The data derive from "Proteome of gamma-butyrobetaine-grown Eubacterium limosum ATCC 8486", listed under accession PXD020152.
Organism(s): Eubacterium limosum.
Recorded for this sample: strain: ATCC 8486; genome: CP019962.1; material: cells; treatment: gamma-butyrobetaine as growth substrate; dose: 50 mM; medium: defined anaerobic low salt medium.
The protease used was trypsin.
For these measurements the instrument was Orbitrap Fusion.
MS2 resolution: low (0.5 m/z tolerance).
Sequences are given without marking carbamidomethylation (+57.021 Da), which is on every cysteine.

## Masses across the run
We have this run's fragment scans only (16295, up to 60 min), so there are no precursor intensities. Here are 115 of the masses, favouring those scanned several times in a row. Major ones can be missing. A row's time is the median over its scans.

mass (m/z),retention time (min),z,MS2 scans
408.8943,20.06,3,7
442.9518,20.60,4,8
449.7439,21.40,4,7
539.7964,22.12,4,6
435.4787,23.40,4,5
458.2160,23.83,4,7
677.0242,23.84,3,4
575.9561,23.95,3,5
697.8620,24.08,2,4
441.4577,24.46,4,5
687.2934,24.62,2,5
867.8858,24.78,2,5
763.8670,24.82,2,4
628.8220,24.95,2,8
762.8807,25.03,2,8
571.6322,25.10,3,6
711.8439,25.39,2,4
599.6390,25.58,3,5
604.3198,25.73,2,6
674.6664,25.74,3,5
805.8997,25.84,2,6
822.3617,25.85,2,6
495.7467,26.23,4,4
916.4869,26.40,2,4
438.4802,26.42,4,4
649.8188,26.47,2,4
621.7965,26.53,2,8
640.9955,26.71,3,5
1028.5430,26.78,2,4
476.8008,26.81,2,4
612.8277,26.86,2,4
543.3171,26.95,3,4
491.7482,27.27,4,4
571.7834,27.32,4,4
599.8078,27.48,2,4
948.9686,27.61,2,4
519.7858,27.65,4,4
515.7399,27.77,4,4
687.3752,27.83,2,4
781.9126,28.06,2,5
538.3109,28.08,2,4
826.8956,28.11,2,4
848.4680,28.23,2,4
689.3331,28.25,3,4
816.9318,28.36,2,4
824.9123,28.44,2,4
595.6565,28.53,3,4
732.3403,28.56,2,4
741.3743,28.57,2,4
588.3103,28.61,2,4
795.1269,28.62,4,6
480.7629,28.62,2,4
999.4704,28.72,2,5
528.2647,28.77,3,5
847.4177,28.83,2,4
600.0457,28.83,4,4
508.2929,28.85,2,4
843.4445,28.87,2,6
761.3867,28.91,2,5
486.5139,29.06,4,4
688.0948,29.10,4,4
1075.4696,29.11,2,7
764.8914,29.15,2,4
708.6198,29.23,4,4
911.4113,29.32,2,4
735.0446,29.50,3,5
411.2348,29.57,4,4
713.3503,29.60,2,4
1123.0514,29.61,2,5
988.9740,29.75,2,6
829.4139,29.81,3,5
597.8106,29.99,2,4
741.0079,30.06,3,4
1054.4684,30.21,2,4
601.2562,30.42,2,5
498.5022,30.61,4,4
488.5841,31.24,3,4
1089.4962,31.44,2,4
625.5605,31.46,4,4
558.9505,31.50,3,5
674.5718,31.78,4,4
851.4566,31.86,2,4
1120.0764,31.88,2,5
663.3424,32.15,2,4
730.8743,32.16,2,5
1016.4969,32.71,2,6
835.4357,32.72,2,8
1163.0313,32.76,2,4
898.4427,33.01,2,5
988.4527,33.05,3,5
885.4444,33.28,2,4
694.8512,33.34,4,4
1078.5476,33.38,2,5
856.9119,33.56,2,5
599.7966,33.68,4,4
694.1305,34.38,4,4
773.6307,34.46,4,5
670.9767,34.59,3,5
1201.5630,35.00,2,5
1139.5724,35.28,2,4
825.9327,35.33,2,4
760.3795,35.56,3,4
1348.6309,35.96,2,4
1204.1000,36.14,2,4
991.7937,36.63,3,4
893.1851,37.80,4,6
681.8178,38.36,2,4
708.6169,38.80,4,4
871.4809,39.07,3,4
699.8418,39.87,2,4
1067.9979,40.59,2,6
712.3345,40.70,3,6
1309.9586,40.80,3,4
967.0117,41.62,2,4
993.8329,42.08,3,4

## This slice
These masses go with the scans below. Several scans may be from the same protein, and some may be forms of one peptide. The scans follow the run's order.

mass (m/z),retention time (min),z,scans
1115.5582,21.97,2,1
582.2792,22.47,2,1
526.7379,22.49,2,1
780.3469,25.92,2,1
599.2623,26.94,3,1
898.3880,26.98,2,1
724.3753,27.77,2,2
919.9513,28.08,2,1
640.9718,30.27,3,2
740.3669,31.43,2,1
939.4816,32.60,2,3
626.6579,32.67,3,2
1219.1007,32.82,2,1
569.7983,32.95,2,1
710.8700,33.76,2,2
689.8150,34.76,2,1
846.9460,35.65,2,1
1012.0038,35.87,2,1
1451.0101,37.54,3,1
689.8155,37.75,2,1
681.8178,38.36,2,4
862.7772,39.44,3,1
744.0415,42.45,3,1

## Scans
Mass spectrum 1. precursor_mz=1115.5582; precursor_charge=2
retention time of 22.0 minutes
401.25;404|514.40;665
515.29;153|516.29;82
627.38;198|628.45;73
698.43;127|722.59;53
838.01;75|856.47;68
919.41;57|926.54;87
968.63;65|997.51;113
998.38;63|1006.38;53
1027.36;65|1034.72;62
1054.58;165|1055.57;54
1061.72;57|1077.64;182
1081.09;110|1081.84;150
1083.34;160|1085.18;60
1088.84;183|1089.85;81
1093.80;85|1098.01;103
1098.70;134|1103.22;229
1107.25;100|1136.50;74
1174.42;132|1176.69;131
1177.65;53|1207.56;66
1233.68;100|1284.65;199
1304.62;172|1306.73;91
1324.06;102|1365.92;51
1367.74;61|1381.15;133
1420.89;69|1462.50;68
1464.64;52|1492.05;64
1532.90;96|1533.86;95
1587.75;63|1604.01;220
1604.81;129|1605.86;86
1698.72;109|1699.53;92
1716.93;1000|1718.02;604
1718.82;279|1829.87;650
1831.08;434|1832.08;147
Interpreted peaks: 1716.93 [b16+], 514.40 [y4+], 1829.87 [b17+], 1718.02 [b16+ iso1], 401.25 [y3+], 1604.01 [b15+], 627.38 [y5+], 1304.62 [b12+], 1054.58 [y10+], 515.29 [y4+ iso1], 1176.69 [b10+], 698.43 [y6+], 997.51 [y9+], 1698.72 [b16-H2O+], 1233.68 [b11+], 1532.90 [b14+], 1533.86 [b14+ iso1], 1699.53 [b16-H2O+ iso1], 926.54 [y8+], 628.45 [y5+ iso1], 998.38 [y9+ iso1], 1055.57 [y10+ iso1], 1177.65 [b10+ iso1]
Putative IDs:
1. DINMETVMELGADLAILPER	0.90
Source protein: Fe/B12 periplasmic-binding domain-containing protein (B2M23_20370, A0AAC9QXW7)

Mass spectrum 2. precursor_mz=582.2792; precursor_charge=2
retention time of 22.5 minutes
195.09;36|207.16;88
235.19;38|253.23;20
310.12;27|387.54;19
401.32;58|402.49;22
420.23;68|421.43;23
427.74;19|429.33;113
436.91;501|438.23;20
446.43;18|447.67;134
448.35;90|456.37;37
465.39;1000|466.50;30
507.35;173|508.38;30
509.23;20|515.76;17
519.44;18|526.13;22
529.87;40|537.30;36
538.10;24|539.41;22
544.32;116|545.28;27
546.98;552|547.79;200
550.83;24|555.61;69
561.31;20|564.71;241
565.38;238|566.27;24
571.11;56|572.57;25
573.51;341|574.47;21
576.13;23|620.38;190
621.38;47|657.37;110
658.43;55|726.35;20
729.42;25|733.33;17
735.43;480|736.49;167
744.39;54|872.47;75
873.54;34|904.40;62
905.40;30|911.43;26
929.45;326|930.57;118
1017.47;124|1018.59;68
Interpreted peaks: 465.39 [y8++], 546.98 [y9++], 436.91 [y7++], 735.43 [y6+], 573.51 [precursor-H2O++], 929.45 [y8+], 620.38 [y5+], 507.35 [y4+], 736.49 [y6+ iso1], 1017.47 [b9+], 930.57 [y8+ iso1], 544.32 [b5+], 429.33 [b4+], 657.37 [b6+], 207.16 [a2+], 872.47 [y7+], 1018.59 [b9+ iso1], 420.23 [y3+], 904.40 [b8+], 401.32 [a4+], 658.43 [b6+ iso1], 744.39 [b7+], 621.38 [y5+ iso1], 235.19 [b2+], 873.54 [y7+ iso1], 508.38 [y4+ iso1], 905.40 [b8+ iso1], 545.28 [b5+ iso1], 911.43 [y8-H2O+], 726.35 [b7-H2O+]
Putative IDs:
1. AYGHDLSCIK	0.99
Source protein: (4Fe-4S)-binding protein (B2M23_08025, A0AAC9QTM9)

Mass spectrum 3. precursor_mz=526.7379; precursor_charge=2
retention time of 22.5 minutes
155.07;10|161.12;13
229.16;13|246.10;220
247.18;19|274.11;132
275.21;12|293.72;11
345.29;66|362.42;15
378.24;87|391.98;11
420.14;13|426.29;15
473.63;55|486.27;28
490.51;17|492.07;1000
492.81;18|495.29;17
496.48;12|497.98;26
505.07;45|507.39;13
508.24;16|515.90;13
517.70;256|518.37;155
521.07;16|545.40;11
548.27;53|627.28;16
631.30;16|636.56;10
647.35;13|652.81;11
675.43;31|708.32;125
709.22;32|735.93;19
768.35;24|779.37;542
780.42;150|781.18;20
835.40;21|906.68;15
Interpreted peaks: 779.37 [y7+], 517.70 [precursor-H2O++], 246.10 [a2+], 780.42 [y7+ iso1], 274.11 [b2+], 708.32 [y6+], 378.24 [y3+], 345.29 [b3+], 548.27 [y5+], 505.07 [b4+], 709.22 [y6+ iso1], 675.43 [b6+], 835.40 [b7+]
Putative IDs:
1. CIACGICAK	0.99
Source protein: (4Fe-4S)-binding protein (B2M23_08025, A0AAC9QTM9)

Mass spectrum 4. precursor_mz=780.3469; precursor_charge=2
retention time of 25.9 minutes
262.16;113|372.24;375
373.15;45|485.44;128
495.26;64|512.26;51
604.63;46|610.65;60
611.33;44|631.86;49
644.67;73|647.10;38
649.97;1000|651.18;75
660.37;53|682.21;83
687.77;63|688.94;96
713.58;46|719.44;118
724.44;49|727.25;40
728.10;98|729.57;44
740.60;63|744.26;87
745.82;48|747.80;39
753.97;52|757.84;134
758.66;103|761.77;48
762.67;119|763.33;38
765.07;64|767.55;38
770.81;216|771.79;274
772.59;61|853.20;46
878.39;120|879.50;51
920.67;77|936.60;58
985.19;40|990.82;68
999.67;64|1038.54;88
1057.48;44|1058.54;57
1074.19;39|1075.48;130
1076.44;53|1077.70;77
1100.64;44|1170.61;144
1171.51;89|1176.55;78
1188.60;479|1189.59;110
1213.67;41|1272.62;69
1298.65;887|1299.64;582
Interpreted peaks: 649.97 [y10++], 1298.65 [y10+], 1299.64 [y10+ iso1], 1188.60 [b9+], 372.24 [y3+], 1170.61 [b9-H2O+], 1075.48 [b8+], 485.44 [y4+], 878.39 [y7+], 262.16 [b2+], 1189.59 [b9+ iso1], 1171.51 [b9-H2O+ iso1], 1038.54 [y8+], 682.21 [b5+], 1076.44 [b8+ iso1], 879.50 [y7+ iso1], 373.15 [y3+ iso1], 1057.48 [b8-H2O+]
Putative IDs:
1. TCPYCYTEIPQK	0.99
Source protein: Large-conductance mechanosensitive channel (mscL, A0AAC9W3C9)

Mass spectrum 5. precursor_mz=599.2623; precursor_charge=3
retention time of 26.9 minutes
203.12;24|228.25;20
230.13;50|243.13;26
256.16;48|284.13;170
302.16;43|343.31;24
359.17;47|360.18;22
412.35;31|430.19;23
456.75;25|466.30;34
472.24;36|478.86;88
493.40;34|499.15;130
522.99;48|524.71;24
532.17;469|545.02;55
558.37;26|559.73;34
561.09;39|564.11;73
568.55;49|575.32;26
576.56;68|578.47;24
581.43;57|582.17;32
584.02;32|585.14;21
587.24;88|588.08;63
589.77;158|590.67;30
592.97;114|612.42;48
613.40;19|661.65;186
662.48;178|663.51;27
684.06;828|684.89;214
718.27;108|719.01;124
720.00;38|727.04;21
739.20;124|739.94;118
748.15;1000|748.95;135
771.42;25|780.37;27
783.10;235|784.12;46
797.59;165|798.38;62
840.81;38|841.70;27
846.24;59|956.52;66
Interpreted peaks: 748.15 [y13++], 684.06 [y12++], 532.17 [y14+++], 284.13 [b3-H2O+], 797.59 [y14++], 499.15 [y13+++], 302.16 [b3+], 466.30 [y4+], 771.42 [y7+], 203.12 [b2+], 430.19 [b4+]
Putative IDs:
1. DSVQYDMDASAFGHPR	0.99
Source protein: adenosylhomocysteine nucleosidase (B2M23_06015, A0AAC9QT05)

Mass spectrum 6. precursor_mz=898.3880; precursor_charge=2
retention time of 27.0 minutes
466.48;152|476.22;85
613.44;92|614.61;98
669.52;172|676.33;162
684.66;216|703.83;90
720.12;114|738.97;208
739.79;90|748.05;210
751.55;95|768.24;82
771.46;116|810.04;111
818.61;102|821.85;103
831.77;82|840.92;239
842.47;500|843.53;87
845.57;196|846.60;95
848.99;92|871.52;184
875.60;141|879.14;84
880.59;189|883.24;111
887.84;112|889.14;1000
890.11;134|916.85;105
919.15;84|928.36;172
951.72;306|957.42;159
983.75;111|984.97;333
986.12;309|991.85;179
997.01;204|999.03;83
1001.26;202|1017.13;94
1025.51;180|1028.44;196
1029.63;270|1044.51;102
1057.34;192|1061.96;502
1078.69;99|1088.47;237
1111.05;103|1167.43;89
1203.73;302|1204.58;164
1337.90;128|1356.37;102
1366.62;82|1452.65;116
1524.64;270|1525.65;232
Same neutral mass as scan 5, in a different charge state and at about the same time. Shared peaks include that scan's y4+, y7+ and y13++.
Interpreted peaks: 889.14 [precursor-H2O++], 842.47 [y8+], 1203.73 [y11+], 1524.64 [b14+], 840.92 [y15++], 1088.47 [y10+], 1525.65 [b14+ iso1], 748.05 [y13++], 1025.51 [b9+], 1204.58 [y11+ iso1], 957.42 [y9+], 466.48 [y4+], 771.46 [y7+], 613.44 [y5+], 843.53 [y8+ iso1], 1366.62 [y12+]
Putative IDs:
1. DSVQYDMDASAFGHPR	0.99
Source protein: adenosylhomocysteine nucleosidase (B2M23_06015, A0AAC9QT05)

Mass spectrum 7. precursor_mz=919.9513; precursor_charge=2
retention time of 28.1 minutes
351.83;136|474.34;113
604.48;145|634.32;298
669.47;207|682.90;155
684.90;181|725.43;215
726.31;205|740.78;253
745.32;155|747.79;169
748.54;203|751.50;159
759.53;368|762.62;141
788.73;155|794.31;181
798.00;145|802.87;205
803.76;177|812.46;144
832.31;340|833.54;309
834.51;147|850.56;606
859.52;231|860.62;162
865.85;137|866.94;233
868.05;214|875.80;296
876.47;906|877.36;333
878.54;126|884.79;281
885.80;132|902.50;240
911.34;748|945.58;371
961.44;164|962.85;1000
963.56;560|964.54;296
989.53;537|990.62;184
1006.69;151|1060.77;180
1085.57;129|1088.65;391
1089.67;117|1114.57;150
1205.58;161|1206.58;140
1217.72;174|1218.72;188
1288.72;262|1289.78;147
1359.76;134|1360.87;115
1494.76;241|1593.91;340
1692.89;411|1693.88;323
Interpreted peaks: 876.47 [y7+], 911.34 [precursor-H2O++], 850.56 [b9+], 963.56 [b10+], 989.53 [y8+], 1692.89 [b16+], 1088.65 [y9+], 945.58 [b10-H2O+], 759.53 [y14++], 1593.91 [b15+], 877.36 [y7+ iso1], 1693.88 [b16+ iso1], 634.32 [y5+], 964.54 [b10+ iso1], 884.79 [y16++], 1288.72 [y11+], 1494.76 [b14+], 859.52 [y7-NH3+], 802.87 [y15++], 990.62 [y8+ iso1], 1217.72 [y10+], 860.62 [y7-NH3+ iso1], 1205.58 [b12+], 751.50 [b8+], 745.32 [y6-NH3+], 1289.78 [y11+ iso1], 604.48 [b7-H2O+], 1206.58 [b12+ iso1], 1359.76 [y12+], 1089.67 [y9+ iso1], 1360.87 [y12+ iso1], 474.34 [y4+]
Putative IDs:
1. AYSGTAAEVLNQCEVVK	0.99
Source protein: YigZ family protein (PTZ04_12060, A0ABT5UPV9)

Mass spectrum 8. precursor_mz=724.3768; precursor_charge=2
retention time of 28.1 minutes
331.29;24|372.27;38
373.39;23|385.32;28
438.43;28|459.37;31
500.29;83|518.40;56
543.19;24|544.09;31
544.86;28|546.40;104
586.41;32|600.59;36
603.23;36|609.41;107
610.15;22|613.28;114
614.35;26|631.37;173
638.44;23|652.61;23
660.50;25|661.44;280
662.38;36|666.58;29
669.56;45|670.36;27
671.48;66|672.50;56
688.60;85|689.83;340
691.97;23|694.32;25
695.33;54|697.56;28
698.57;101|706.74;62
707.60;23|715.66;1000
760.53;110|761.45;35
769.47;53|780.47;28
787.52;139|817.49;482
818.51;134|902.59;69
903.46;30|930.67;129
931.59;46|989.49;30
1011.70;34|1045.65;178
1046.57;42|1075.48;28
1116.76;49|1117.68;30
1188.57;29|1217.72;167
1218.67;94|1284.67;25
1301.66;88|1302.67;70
Interpreted peaks: 715.66 [precursor-H2O++], 817.49 [y8+], 661.44 [y6+], 1045.65 [y10+], 631.37 [b6+], 1217.72 [y12+], 787.52 [b8+], 818.51 [y8+ iso1], 930.67 [y9+], 613.28 [b6-H2O+], 760.53 [y7+], 609.41 [y12++], 546.40 [y5+], 1218.67 [y12+ iso1], 1301.66 [b13+], 688.60 [b7+], 500.29 [b5-H2O+], 1302.67 [b13+ iso1], 902.59 [b9+], 518.40 [b5+], 769.47 [b8-H2O+], 1116.76 [y11+], 931.59 [y9+ iso1], 1046.57 [y10+ iso1], 662.38 [y6+ iso1], 761.45 [y7+ iso1], 459.37 [y4+], 989.49 [b10+], 903.46 [b9+ iso1], 1188.57 [b12+], 385.32 [b4-H2O+], 1284.67 [b13-NH3+], 331.29 [y3+]
Putative IDs:
1. VMTADLGVDSQALK	0.99
Source protein: adenosylhomocysteine nucleosidase (B2M23_06015, A0AAC9QT05)

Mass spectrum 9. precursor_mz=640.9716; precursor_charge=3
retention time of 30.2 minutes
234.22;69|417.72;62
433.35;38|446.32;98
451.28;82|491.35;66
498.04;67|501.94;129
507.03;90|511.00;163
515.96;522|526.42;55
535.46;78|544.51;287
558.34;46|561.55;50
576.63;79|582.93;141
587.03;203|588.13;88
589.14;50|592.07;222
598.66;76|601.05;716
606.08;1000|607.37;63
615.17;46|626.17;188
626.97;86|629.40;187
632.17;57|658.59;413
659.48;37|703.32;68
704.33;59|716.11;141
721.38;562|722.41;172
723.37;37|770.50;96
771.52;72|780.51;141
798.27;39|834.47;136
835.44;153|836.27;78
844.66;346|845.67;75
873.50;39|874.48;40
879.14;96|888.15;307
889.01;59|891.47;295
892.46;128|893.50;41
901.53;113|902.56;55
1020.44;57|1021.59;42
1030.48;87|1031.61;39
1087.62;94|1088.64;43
Interpreted peaks: 601.05 [b11++], 721.38 [y6+], 515.96 [b9++], 658.59 [b12++], 844.66 [b15++], 888.15 [b16++], 891.47 [y8+], 544.51 [b10++], 592.07 [b11-H2O++], 722.41 [y6+ iso1], 511.00 [y9++], 835.44 [b15-H2O++], 716.11 [b13++], 780.51 [b14++], 834.47 [y7+], 501.94 [y9-H2O++], 892.46 [y8+ iso1], 901.53 [b8+], 446.32 [y8++], 879.14 [b16-H2O++], 770.50 [b7+], 1087.62 [b10+], 507.03 [b9-H2O++], 1030.48 [b9+], 451.28 [b8++], 234.22 [y2+], 703.32 [y6-H2O+], 491.35 [y4+], 417.72 [y7++], 1020.44 [y9+], 902.56 [b8+ iso1], 1088.64 [b10+ iso1], 1021.59 [y9+ iso1], 874.48 [y8-NH3+], 1031.61 [b9+ iso1]
Putative IDs:
1. IHFLSTAMEGLDDEQSK	0.99
Source protein: Transcriptional regulator (B2M23_03025, A0AAC9QRW5)

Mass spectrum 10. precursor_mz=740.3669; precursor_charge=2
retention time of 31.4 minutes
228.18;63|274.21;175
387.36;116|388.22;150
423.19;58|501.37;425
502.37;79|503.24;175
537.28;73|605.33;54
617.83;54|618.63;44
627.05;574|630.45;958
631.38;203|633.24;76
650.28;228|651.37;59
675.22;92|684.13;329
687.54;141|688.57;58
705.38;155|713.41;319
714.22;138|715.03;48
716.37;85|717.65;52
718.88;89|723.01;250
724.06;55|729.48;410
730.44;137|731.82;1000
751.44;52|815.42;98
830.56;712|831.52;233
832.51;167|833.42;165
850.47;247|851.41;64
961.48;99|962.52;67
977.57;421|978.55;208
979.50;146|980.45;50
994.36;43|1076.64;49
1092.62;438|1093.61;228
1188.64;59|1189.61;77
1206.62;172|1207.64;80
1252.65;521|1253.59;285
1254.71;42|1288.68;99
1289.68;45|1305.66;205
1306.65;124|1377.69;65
Interpreted peaks: 731.82 [precursor-H2O++], 630.45 [y5+], 830.56 [y7+], 627.05 [y10++], 1252.65 [y10+], 1092.62 [y9+], 501.37 [y4+], 977.57 [y8+], 729.48 [y6+], 684.13 [y11++], 1253.59 [y10+ iso1], 850.47 [b7+], 831.52 [y7+ iso1], 650.28 [b5+], 1093.61 [y9+ iso1], 978.55 [y8+ iso1], 1305.66 [b11+], 631.38 [y5+ iso1], 274.21 [y2+], 503.24 [b4+], 1206.62 [b10+], 388.22 [b3+], 979.50 [b8+], 730.44 [y6+ iso1], 1306.65 [b11+ iso1], 387.36 [y3+], 1288.68 [b11-NH3+], 961.48 [b8-H2O+], 1207.64 [b10+ iso1], 502.37 [y4+ iso1], 1189.61 [b10-NH3+], 633.24 [b5-NH3+], 851.41 [b7+ iso1], 228.18 [b2+], 1188.64 [b10-H2O+], 651.37 [b5+ iso1], 617.83 [y10-H2O++], 751.44 [b6+], 980.45 [b8+ iso1], 1289.68 [b11-NH3+ iso1]
Putative IDs:
1. INCDFTVENLVR	0.99
Source protein: V-ATPase E-subunit VatE (B2M23_18735, A0AAC9QX75)

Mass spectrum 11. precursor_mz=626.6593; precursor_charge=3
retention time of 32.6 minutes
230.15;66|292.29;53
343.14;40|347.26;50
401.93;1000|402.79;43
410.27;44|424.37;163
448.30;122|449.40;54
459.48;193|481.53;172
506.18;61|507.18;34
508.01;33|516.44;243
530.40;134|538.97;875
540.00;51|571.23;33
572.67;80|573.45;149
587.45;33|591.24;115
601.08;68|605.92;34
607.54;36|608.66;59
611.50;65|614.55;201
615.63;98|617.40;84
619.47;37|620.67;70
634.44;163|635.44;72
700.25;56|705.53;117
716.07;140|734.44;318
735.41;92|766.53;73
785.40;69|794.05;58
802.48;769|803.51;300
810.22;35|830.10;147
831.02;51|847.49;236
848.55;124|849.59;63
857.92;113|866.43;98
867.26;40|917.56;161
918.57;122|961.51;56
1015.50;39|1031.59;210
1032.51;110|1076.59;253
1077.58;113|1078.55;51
Interpreted peaks: 401.93 [y7++], 538.97 [b9++], 802.48 [y7+], 734.44 [b6+], 803.51 [y7+ iso1], 1076.59 [b9+], 516.44 [y9++], 847.49 [b7+], 1031.59 [y9+], 459.48 [y8++], 481.53 [b8++], 424.37 [b7++], 634.44 [y5+], 917.56 [y8+], 716.07 [b12++], 848.55 [b7+ iso1], 448.30 [y4+], 705.53 [y6+], 1077.58 [b9+ iso1], 1032.51 [y9+ iso1], 866.43 [b15++], 735.41 [b6+ iso1], 617.40 [y5-NH3+], 766.53 [b13++], 635.44 [y5+ iso1], 506.18 [b4+], 794.05 [y14++], 961.51 [b8+], 292.29 [b2+], 347.26 [y3+], 587.45 [b10++]
Putative IDs:
1. YKVDDILNDPAWTSIK	0.99
Source protein: Fe/B12 periplasmic-binding domain-containing protein (B2M23_20370, A0AAC9QXW7)

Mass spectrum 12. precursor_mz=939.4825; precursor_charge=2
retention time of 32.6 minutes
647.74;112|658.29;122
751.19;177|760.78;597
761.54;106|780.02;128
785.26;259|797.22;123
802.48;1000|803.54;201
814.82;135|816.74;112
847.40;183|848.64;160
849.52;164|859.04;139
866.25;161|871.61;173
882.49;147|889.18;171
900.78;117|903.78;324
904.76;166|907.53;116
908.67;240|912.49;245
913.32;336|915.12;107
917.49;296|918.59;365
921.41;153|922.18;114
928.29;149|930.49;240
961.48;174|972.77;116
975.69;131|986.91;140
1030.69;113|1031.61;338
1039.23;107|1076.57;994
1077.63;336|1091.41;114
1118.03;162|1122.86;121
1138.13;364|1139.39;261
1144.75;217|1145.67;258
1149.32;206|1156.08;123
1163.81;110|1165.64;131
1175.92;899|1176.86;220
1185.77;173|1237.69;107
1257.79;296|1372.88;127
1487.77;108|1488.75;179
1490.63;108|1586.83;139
The same neutral mass as scan 11, at another charge and at about the same time. Shared peaks include that scan's b7+, b8+, b9+, y7+, y8+ and y9+.
Interpreted peaks: 802.48 [y7+], 1076.57 [b9+], 1031.61 [y9+], 1077.63 [b9+ iso1], 917.49 [y8+], 1257.79 [y11+], 930.49 [precursor-H2O++], 1144.75 [y10+], 803.54 [y7+ iso1], 847.40 [b7+], 961.48 [b8+], 1586.83 [y14+], 1372.88 [y12+], 1487.77 [y13+]
Putative IDs:
1. YKVDDILNDPAWTSIK	0.99
Source protein: Fe/B12 periplasmic-binding domain-containing protein (B2M23_20370, A0AAC9QXW7)

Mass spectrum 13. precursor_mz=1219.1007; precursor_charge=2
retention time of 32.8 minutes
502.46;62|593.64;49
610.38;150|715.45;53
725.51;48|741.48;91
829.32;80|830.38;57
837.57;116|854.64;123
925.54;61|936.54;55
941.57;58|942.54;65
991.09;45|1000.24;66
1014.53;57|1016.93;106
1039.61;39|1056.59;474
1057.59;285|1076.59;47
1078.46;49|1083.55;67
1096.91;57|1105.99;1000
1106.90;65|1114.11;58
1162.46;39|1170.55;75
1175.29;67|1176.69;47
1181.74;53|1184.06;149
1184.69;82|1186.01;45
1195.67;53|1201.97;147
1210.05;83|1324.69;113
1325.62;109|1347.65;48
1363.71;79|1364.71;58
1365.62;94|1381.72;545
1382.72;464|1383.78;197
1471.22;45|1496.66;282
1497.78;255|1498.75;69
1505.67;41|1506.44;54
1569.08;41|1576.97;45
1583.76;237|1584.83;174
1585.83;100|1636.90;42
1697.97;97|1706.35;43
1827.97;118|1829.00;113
Interpreted peaks: -
Putative IDs: not identified

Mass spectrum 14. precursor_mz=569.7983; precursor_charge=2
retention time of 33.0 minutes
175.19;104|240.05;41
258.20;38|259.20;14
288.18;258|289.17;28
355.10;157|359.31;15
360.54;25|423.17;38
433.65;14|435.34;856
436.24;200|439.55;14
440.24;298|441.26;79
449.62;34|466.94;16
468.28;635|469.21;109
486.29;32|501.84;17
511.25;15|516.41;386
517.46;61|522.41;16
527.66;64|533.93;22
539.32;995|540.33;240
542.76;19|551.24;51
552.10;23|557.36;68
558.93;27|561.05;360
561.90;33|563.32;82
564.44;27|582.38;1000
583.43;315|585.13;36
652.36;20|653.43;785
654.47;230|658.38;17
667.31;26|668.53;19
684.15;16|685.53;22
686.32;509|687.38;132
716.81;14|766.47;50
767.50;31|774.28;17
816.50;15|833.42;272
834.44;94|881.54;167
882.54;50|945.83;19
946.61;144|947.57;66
Interpreted peaks: 582.38 [y4+], 539.32 [b5-H2O+], 435.34 [y3+], 653.43 [y5+], 468.28 [b4-H2O+], 686.32 [b6-H2O+], 561.05 [precursor-H2O++], 583.43 [y4+ iso1], 833.42 [b7-H2O+], 288.18 [y2+], 540.33 [b5-H2O+ iso1], 654.47 [y5+ iso1], 436.24 [y3+ iso1], 881.54 [y7+], 355.10 [b3-H2O+], 946.61 [b8-H2O+], 175.19 [y1+], 557.36 [b5+], 882.54 [y7+ iso1], 766.47 [y6+], 240.05 [b2-H2O+], 258.20 [b2+], 486.29 [b4+], 767.50 [y6+ iso1]
Putative IDs:
1. EQDLAFFIR	0.99
Source protein: Ferredoxin (B2M23_01975, A0AAC9W1U9)

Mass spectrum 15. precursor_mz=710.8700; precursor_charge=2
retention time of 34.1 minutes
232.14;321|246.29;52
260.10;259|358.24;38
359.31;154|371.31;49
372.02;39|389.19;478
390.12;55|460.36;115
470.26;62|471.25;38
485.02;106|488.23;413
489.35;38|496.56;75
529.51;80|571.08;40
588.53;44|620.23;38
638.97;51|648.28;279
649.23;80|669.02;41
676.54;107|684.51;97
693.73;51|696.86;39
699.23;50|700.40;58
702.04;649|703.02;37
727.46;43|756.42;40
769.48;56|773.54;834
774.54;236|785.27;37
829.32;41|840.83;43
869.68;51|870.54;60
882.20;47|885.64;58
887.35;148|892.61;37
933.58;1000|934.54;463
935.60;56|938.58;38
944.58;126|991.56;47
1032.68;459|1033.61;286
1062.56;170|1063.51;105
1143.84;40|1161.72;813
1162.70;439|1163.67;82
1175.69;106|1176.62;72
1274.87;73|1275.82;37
Interpreted peaks: 933.58 [y8+], 773.54 [y7+], 1161.72 [y10+], 702.04 [precursor-H2O++], 389.19 [b3+], 934.54 [y8+ iso1], 1032.68 [y9+], 1162.70 [y10+ iso1], 488.23 [b4+], 232.14 [a2+], 1033.61 [y9+ iso1], 648.28 [b5+], 260.10 [b2+], 774.54 [y7+ iso1], 1062.56 [b9+], 359.31 [y3+], 460.36 [a4+], 676.54 [y6+], 1175.69 [b10+], 1063.51 [b9+ iso1], 649.23 [b5+ iso1], 529.51 [y5+], 1176.62 [b10+ iso1], 470.26 [b4-H2O+], 390.12 [b3+ iso1], 246.29 [y2+], 371.31 [b3-H2O+], 727.46 [b6-H2O+], 756.42 [y7-NH3+], 489.35 [b4+ iso1], 620.23 [a5+]
Putative IDs:
1. CVEVCPFGLIVK	0.99
Source protein: (4Fe-4S)-binding protein (B2M23_08025, A0AAC9QTM9)

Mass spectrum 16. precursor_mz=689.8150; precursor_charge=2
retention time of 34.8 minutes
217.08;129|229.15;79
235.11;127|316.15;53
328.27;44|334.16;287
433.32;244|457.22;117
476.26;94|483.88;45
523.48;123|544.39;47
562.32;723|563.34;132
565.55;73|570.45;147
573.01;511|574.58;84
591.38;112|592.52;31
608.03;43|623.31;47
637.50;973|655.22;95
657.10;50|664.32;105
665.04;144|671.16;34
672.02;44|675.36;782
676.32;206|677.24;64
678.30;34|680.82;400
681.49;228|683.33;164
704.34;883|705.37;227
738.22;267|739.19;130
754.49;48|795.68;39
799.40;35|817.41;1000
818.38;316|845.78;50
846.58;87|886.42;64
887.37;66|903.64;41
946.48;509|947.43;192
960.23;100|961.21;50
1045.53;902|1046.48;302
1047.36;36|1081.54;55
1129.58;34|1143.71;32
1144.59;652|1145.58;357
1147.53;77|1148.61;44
Interpreted peaks: 817.41 [b7+], 1045.53 [b9+], 704.34 [b6+], 675.36 [y6+], 562.32 [y5+], 1144.59 [b10+], 946.48 [b8+], 680.82 [precursor-H2O++], 1145.58 [b10+ iso1], 818.38 [b7+ iso1], 1046.48 [b9+ iso1], 334.16 [y3+], 433.32 [y4+], 705.37 [b6+ iso1], 676.32 [y6+ iso1], 947.43 [b8+ iso1], 563.34 [y5+ iso1], 217.08 [y2-H2O+], 235.11 [y2+], 591.38 [b5+], 476.26 [b4+], 1147.53 [y10+], 316.15 [y3-H2O+], 544.39 [y5-H2O+], 1148.61 [y10+ iso1], 903.64 [y8+], 799.40 [b7-H2O+], 1129.58 [y10-H2O+], 592.52 [b5+ iso1]
Putative IDs:
1. ACPM[Oxidation]DILEVVES	0.99
Source protein: (4Fe-4S)-binding protein (B2M23_08025, A0AAC9QTM9)

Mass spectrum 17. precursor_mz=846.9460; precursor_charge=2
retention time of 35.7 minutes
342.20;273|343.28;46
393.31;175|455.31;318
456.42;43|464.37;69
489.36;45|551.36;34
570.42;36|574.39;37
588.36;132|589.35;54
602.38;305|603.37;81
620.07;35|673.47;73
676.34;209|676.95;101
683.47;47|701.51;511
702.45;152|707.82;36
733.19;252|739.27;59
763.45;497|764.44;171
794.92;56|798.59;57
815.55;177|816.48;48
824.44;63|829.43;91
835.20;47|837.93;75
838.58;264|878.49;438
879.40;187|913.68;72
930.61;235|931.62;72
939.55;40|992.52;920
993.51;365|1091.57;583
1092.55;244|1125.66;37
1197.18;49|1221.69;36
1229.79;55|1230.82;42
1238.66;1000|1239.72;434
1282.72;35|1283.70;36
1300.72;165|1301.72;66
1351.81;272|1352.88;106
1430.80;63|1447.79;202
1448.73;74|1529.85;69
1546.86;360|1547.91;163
Interpreted peaks: 1238.66 [y11+], 992.52 [y9+], 1091.57 [y10+], 701.51 [b6+], 763.45 [y7+], 878.49 [y8+], 1239.72 [y11+ iso1], 993.51 [y9+ iso1], 1546.86 [b14+], 455.31 [b4+], 602.38 [b5+], 342.20 [b3+], 1351.81 [y12+], 733.19 [y13++], 1092.55 [y10+ iso1], 930.61 [b8+], 676.34 [y12++], 1447.79 [b13+], 879.40 [y8+ iso1], 815.55 [b7+], 393.31 [y3+], 764.44 [y7+ iso1], 1300.72 [b12+], 1547.91 [b14+ iso1], 702.45 [b6+ iso1], 1352.88 [y12+ iso1], 603.37 [b5+ iso1], 837.93 [precursor-H2O++], 1448.73 [b13+ iso1], 673.47 [a6+], 931.62 [b8+ iso1], 1529.85 [b14-NH3+], 464.37 [y4+], 1301.72 [b12+ iso1], 1430.80 [b13-NH3+], 798.59 [b7-NH3+], 1229.79 [b11+], 816.48 [b7+ iso1], 683.47 [b6-H2O+], 456.42 [b4+ iso1], 1230.82 [b11+ iso1], 1125.66 [b10-NH3+], 574.39 [a5+], 1283.70 [b12-NH3+], 1221.69 [y11-NH3+], 1282.72 [b12-H2O+], 620.07 [y11++], 551.36 [y5+]
Putative IDs:
1. DIIIFVNDPDSAFVK	0.99
Source protein: V-ATPase E-subunit VatE (B2M23_18735, A0AAC9QX75)

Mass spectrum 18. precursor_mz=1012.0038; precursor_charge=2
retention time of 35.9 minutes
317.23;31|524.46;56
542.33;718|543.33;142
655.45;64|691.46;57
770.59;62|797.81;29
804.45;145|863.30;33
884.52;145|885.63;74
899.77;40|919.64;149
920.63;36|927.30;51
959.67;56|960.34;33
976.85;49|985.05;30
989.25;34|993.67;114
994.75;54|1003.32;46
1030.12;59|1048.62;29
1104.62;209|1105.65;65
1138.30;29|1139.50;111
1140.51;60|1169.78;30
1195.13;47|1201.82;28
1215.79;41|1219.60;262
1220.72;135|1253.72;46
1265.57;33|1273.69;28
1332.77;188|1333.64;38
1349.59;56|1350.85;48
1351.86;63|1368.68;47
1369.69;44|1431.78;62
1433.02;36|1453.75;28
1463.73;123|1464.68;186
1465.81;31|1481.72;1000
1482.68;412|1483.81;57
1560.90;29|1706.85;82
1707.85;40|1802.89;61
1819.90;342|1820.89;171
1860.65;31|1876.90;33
Interpreted peaks: 1481.72 [b13+], 542.33 [y5+], 1482.68 [b13+ iso1], 1819.90 [b16+], 1219.60 [y11+], 1104.62 [y10+], 1332.77 [y12+], 1464.68 [b13-NH3+], 1820.89 [b16+ iso1], 919.64 [b8+], 804.45 [b7+], 884.52 [y8+], 543.33 [y5+ iso1], 1220.72 [y11+ iso1], 1463.73 [b13-H2O+], 1139.50 [b10+], 1706.85 [b15+], 885.63 [y8+ iso1], 1105.65 [y10+ iso1], 655.45 [y6+], 1431.78 [y13+], 770.59 [y7+], 1802.89 [b16-NH3+], 1140.51 [b10+ iso1], 691.46 [b6+], 1368.68 [b12+], 1253.72 [b11+], 1369.69 [b12+ iso1], 1707.85 [b15+ iso1], 1333.64 [y12+ iso1], 920.63 [b8+ iso1], 1876.90 [b17+], 317.23 [y3+], 1465.81 [b13-NH3+ iso1], 1453.75 [a13+]
Putative IDs:
1. GLYEEVIDGYNDLPQIGK	0.99
Source protein: Fe/B12 periplasmic-binding domain-containing protein (B2M23_20370, A0AAC9QXW7)

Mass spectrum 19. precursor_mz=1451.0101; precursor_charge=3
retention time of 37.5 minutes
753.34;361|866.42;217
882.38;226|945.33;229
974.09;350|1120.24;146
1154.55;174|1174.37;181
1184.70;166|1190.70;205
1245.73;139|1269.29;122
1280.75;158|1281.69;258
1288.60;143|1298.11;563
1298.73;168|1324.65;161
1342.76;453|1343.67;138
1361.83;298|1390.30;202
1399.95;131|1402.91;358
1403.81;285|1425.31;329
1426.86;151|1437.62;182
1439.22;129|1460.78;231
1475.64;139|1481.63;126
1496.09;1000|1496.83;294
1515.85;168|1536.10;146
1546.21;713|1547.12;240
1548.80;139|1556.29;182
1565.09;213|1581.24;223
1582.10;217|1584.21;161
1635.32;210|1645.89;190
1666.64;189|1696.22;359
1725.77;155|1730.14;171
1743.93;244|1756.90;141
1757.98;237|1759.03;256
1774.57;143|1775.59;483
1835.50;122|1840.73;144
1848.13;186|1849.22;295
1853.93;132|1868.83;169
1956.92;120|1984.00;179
Interpreted peaks: -
Putative IDs: no confident match

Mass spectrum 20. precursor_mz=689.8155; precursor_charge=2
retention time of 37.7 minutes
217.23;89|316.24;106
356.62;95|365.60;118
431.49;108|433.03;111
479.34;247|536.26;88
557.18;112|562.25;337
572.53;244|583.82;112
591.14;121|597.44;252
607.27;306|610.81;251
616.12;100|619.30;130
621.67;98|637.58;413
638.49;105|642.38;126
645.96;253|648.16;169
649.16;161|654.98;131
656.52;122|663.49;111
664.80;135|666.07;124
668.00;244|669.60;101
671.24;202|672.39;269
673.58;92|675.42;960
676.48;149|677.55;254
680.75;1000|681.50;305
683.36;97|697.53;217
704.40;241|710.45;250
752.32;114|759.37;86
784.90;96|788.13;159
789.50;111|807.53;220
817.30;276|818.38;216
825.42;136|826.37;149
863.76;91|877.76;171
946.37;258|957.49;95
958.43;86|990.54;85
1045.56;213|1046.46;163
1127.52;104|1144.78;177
The same precursor as scan 16, but 3 min later. The peaks in common include scan 16's b5+, b6+, b7+, b8+, b9+, b10+, y5+ and y6+.
Interpreted peaks: 680.75 [precursor-H2O++], 675.42 [y6+], 562.25 [y5+], 817.30 [b7+], 946.37 [b8+], 704.40 [b6+], 1045.56 [b9+], 1144.78 [b10+], 1046.46 [b9+ iso1], 676.48 [y6+ iso1], 591.14 [b5+], 316.24 [y3-H2O+]
Putative IDs:
1. ACPM[Oxidation]DILEVVES	0.99
Source protein: (4Fe-4S)-binding protein (B2M23_08025, A0AAC9QTM9)

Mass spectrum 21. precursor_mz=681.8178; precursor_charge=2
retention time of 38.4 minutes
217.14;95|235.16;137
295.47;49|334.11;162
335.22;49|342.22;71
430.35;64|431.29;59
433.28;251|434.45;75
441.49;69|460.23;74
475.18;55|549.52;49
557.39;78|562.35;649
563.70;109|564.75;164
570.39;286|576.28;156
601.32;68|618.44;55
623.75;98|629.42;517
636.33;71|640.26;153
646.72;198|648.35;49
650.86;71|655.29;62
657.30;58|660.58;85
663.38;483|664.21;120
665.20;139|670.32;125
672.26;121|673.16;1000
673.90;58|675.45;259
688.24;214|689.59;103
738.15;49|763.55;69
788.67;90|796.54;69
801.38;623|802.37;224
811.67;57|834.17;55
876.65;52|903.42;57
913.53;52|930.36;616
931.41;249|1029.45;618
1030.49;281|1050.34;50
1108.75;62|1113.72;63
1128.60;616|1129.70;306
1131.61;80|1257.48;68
Relative to scan 16, the neutral mass is about 15.99 Da lighter. Recurring here: that scan's y2+, y3+, y4+, y5+, y6+ and y8+. Shifted by that mass: scan 16's b4+ to 460.23, b6+ to 688.24, b7+ to 801.38, b8+ to 930.36, b9+ to 1029.45.
Interpreted peaks: 673.16 [precursor-H2O++], 562.35 [y5+], 801.38 [b7+], 1029.45 [b9+], 930.36 [b8+], 1128.60 [b10+], 1129.70 [b10+ iso1], 1030.49 [b9+ iso1], 675.45 [y6+], 433.28 [y4+], 931.41 [b8+ iso1], 802.37 [b7+ iso1], 688.24 [b6+], 334.11 [y3+], 235.16 [y2+], 670.32 [b6-H2O+], 217.14 [y2-H2O+], 788.67 [y7+], 1131.61 [y10+], 434.45 [y4+ iso1], 460.23 [b4+], 1257.48 [b11+], 1113.72 [y10-H2O+], 657.30 [y6-H2O+], 903.42 [y8+]
Putative IDs:
1. ACPMDILEVVES	0.99
Source protein: (4Fe-4S)-binding protein (B2M23_08025, A0AAC9QTM9)

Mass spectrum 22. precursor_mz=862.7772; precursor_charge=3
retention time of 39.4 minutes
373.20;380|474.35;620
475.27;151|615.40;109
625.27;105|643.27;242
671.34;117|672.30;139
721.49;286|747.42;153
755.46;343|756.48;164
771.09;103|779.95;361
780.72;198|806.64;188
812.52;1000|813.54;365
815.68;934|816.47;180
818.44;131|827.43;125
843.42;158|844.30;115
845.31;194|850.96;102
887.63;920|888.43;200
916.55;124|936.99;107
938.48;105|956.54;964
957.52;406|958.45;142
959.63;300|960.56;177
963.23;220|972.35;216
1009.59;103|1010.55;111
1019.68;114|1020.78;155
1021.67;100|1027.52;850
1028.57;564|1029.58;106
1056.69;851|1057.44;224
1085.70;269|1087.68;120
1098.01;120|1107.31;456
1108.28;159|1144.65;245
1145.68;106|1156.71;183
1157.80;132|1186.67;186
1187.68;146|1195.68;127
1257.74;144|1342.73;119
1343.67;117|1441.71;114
Interpreted peaks: -
Putative IDs: no peptide assigned

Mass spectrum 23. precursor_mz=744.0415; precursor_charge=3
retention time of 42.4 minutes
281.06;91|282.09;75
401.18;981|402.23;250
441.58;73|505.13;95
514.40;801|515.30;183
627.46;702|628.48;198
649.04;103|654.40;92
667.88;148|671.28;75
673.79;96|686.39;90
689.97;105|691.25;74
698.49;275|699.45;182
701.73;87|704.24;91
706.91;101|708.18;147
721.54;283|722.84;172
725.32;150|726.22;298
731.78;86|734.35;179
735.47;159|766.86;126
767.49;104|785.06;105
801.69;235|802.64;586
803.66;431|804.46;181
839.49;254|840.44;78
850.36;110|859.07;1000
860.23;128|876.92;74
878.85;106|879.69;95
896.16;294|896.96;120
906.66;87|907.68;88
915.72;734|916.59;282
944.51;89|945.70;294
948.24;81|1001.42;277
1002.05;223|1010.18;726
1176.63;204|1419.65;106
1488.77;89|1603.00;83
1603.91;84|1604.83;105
Same neutral mass as scan 1, at another charge, but 20 min later. Shared peaks include that scan's b10+, y3+, y4+, y5+ and y6+.
Interpreted peaks: 859.07 [b16++], 401.18 [y3+], 514.40 [y4+], 915.72 [b17++], 627.46 [y5+], 802.64 [b15++], 698.49 [y6+], 402.23 [y3+ iso1], 1176.63 [b10+], 628.48 [y5+ iso1], 515.30 [y4+ iso1], 766.86 [b14++], 1419.65 [b13+], 649.04 [y12++], 704.24 [b6+], 686.39 [b6-H2O+], 944.51 [y17++], 906.66 [b17-H2O++]
Putative IDs:
1. DINMETVMELGADLAILPER	0.99
Source protein: Fe/B12 periplasmic-binding domain-containing protein (B2M23_20370, A0AAC9QXW7)

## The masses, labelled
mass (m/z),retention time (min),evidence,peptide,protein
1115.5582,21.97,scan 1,DINMETVMELGADLAILPER,Fe/B12 periplasmic-binding domain-containing protein (A0AAC9QXW7)
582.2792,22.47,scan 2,AYGHDLSCIK,(4Fe-4S)-binding protein (A0AAC9QTM9)
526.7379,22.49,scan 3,CIACGICAK,(4Fe-4S)-binding protein (A0AAC9QTM9)
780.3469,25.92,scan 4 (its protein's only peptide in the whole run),TCPYCYTEIPQK,mscL (rests on one peptide)
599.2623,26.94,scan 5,DSVQYDMDASAFGHPR,adenosylhomocysteine nucleosidase (A0AAC9QT05)
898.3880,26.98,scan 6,DSVQYDMDASAFGHPR,adenosylhomocysteine nucleosidase (A0AAC9QT05)
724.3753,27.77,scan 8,VMTADLGVDSQALK,adenosylhomocysteine nucleosidase (A0AAC9QT05)
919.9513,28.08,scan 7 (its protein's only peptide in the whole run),AYSGTAAEVLNQCEVVK,YigZ family protein (A0ABT5UPV9) (rests on one peptide)
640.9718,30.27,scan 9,IHFLSTAMEGLDDEQSK,Transcriptional regulator (A0AAC9QRW5)
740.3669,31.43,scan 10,INCDFTVENLVR,V-ATPase E-subunit VatE (A0AAC9QX75)
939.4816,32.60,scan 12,YKVDDILNDPAWTSIK,Fe/B12 periplasmic-binding domain-containing protein (A0AAC9QXW7)
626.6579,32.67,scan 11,YKVDDILNDPAWTSIK,Fe/B12 periplasmic-binding domain-containing protein (A0AAC9QXW7)
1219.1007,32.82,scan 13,unlabelled,-
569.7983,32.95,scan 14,EQDLAFFIR,Ferredoxin (A0AAC9W1U9)
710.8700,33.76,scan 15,CVEVCPFGLIVK,(4Fe-4S)-binding protein (A0AAC9QTM9)
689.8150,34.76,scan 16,ACPM[Oxidation]DILEVVES,(4Fe-4S)-binding protein (A0AAC9QTM9)
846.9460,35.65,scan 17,DIIIFVNDPDSAFVK,V-ATPase E-subunit VatE (A0AAC9QX75)
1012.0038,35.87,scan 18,GLYEEVIDGYNDLPQIGK,Fe/B12 periplasmic-binding domain-containing protein (A0AAC9QXW7)
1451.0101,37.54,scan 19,unlabelled,-
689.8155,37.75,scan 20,ACPM[Oxidation]DILEVVES,(4Fe-4S)-binding protein (A0AAC9QTM9)
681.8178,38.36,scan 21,ACPMDILEVVES,(4Fe-4S)-binding protein (A0AAC9QTM9)
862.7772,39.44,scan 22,unlabelled,-
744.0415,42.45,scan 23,DINMETVMELGADLAILPER,Fe/B12 periplasmic-binding domain-containing protein (A0AAC9QXW7)

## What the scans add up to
- Scans 1, 11, 12, 18 and 23: 3 peptides of Fe/B12 periplasmic-binding domain-containing protein (B2M23_20370, A0AAC9QXW7). These scans cover residues 87-104, 107-126 and 262-277 of its 346 residues.
- Scans 2, 3, 15, 16, 20 and 21: 4 peptides of (4Fe-4S)-binding protein (B2M23_08025, A0AAC9QTM9). These scans cover residues 31-40, 90-101 and 111-131 of its 131 residues.
- Scans 5, 6 and 8: 2 peptides of adenosylhomocysteine nucleosidase (B2M23_06015, A0AAC9QT05). These scans cover residues 94-109 and 146-159 of its 229 residues.
- Scans 10 and 17: 2 peptides of V-ATPase E-subunit VatE (B2M23_18735, A0AAC9QX75). These scans cover residues 127-141 and 175-186 of its 205 residues.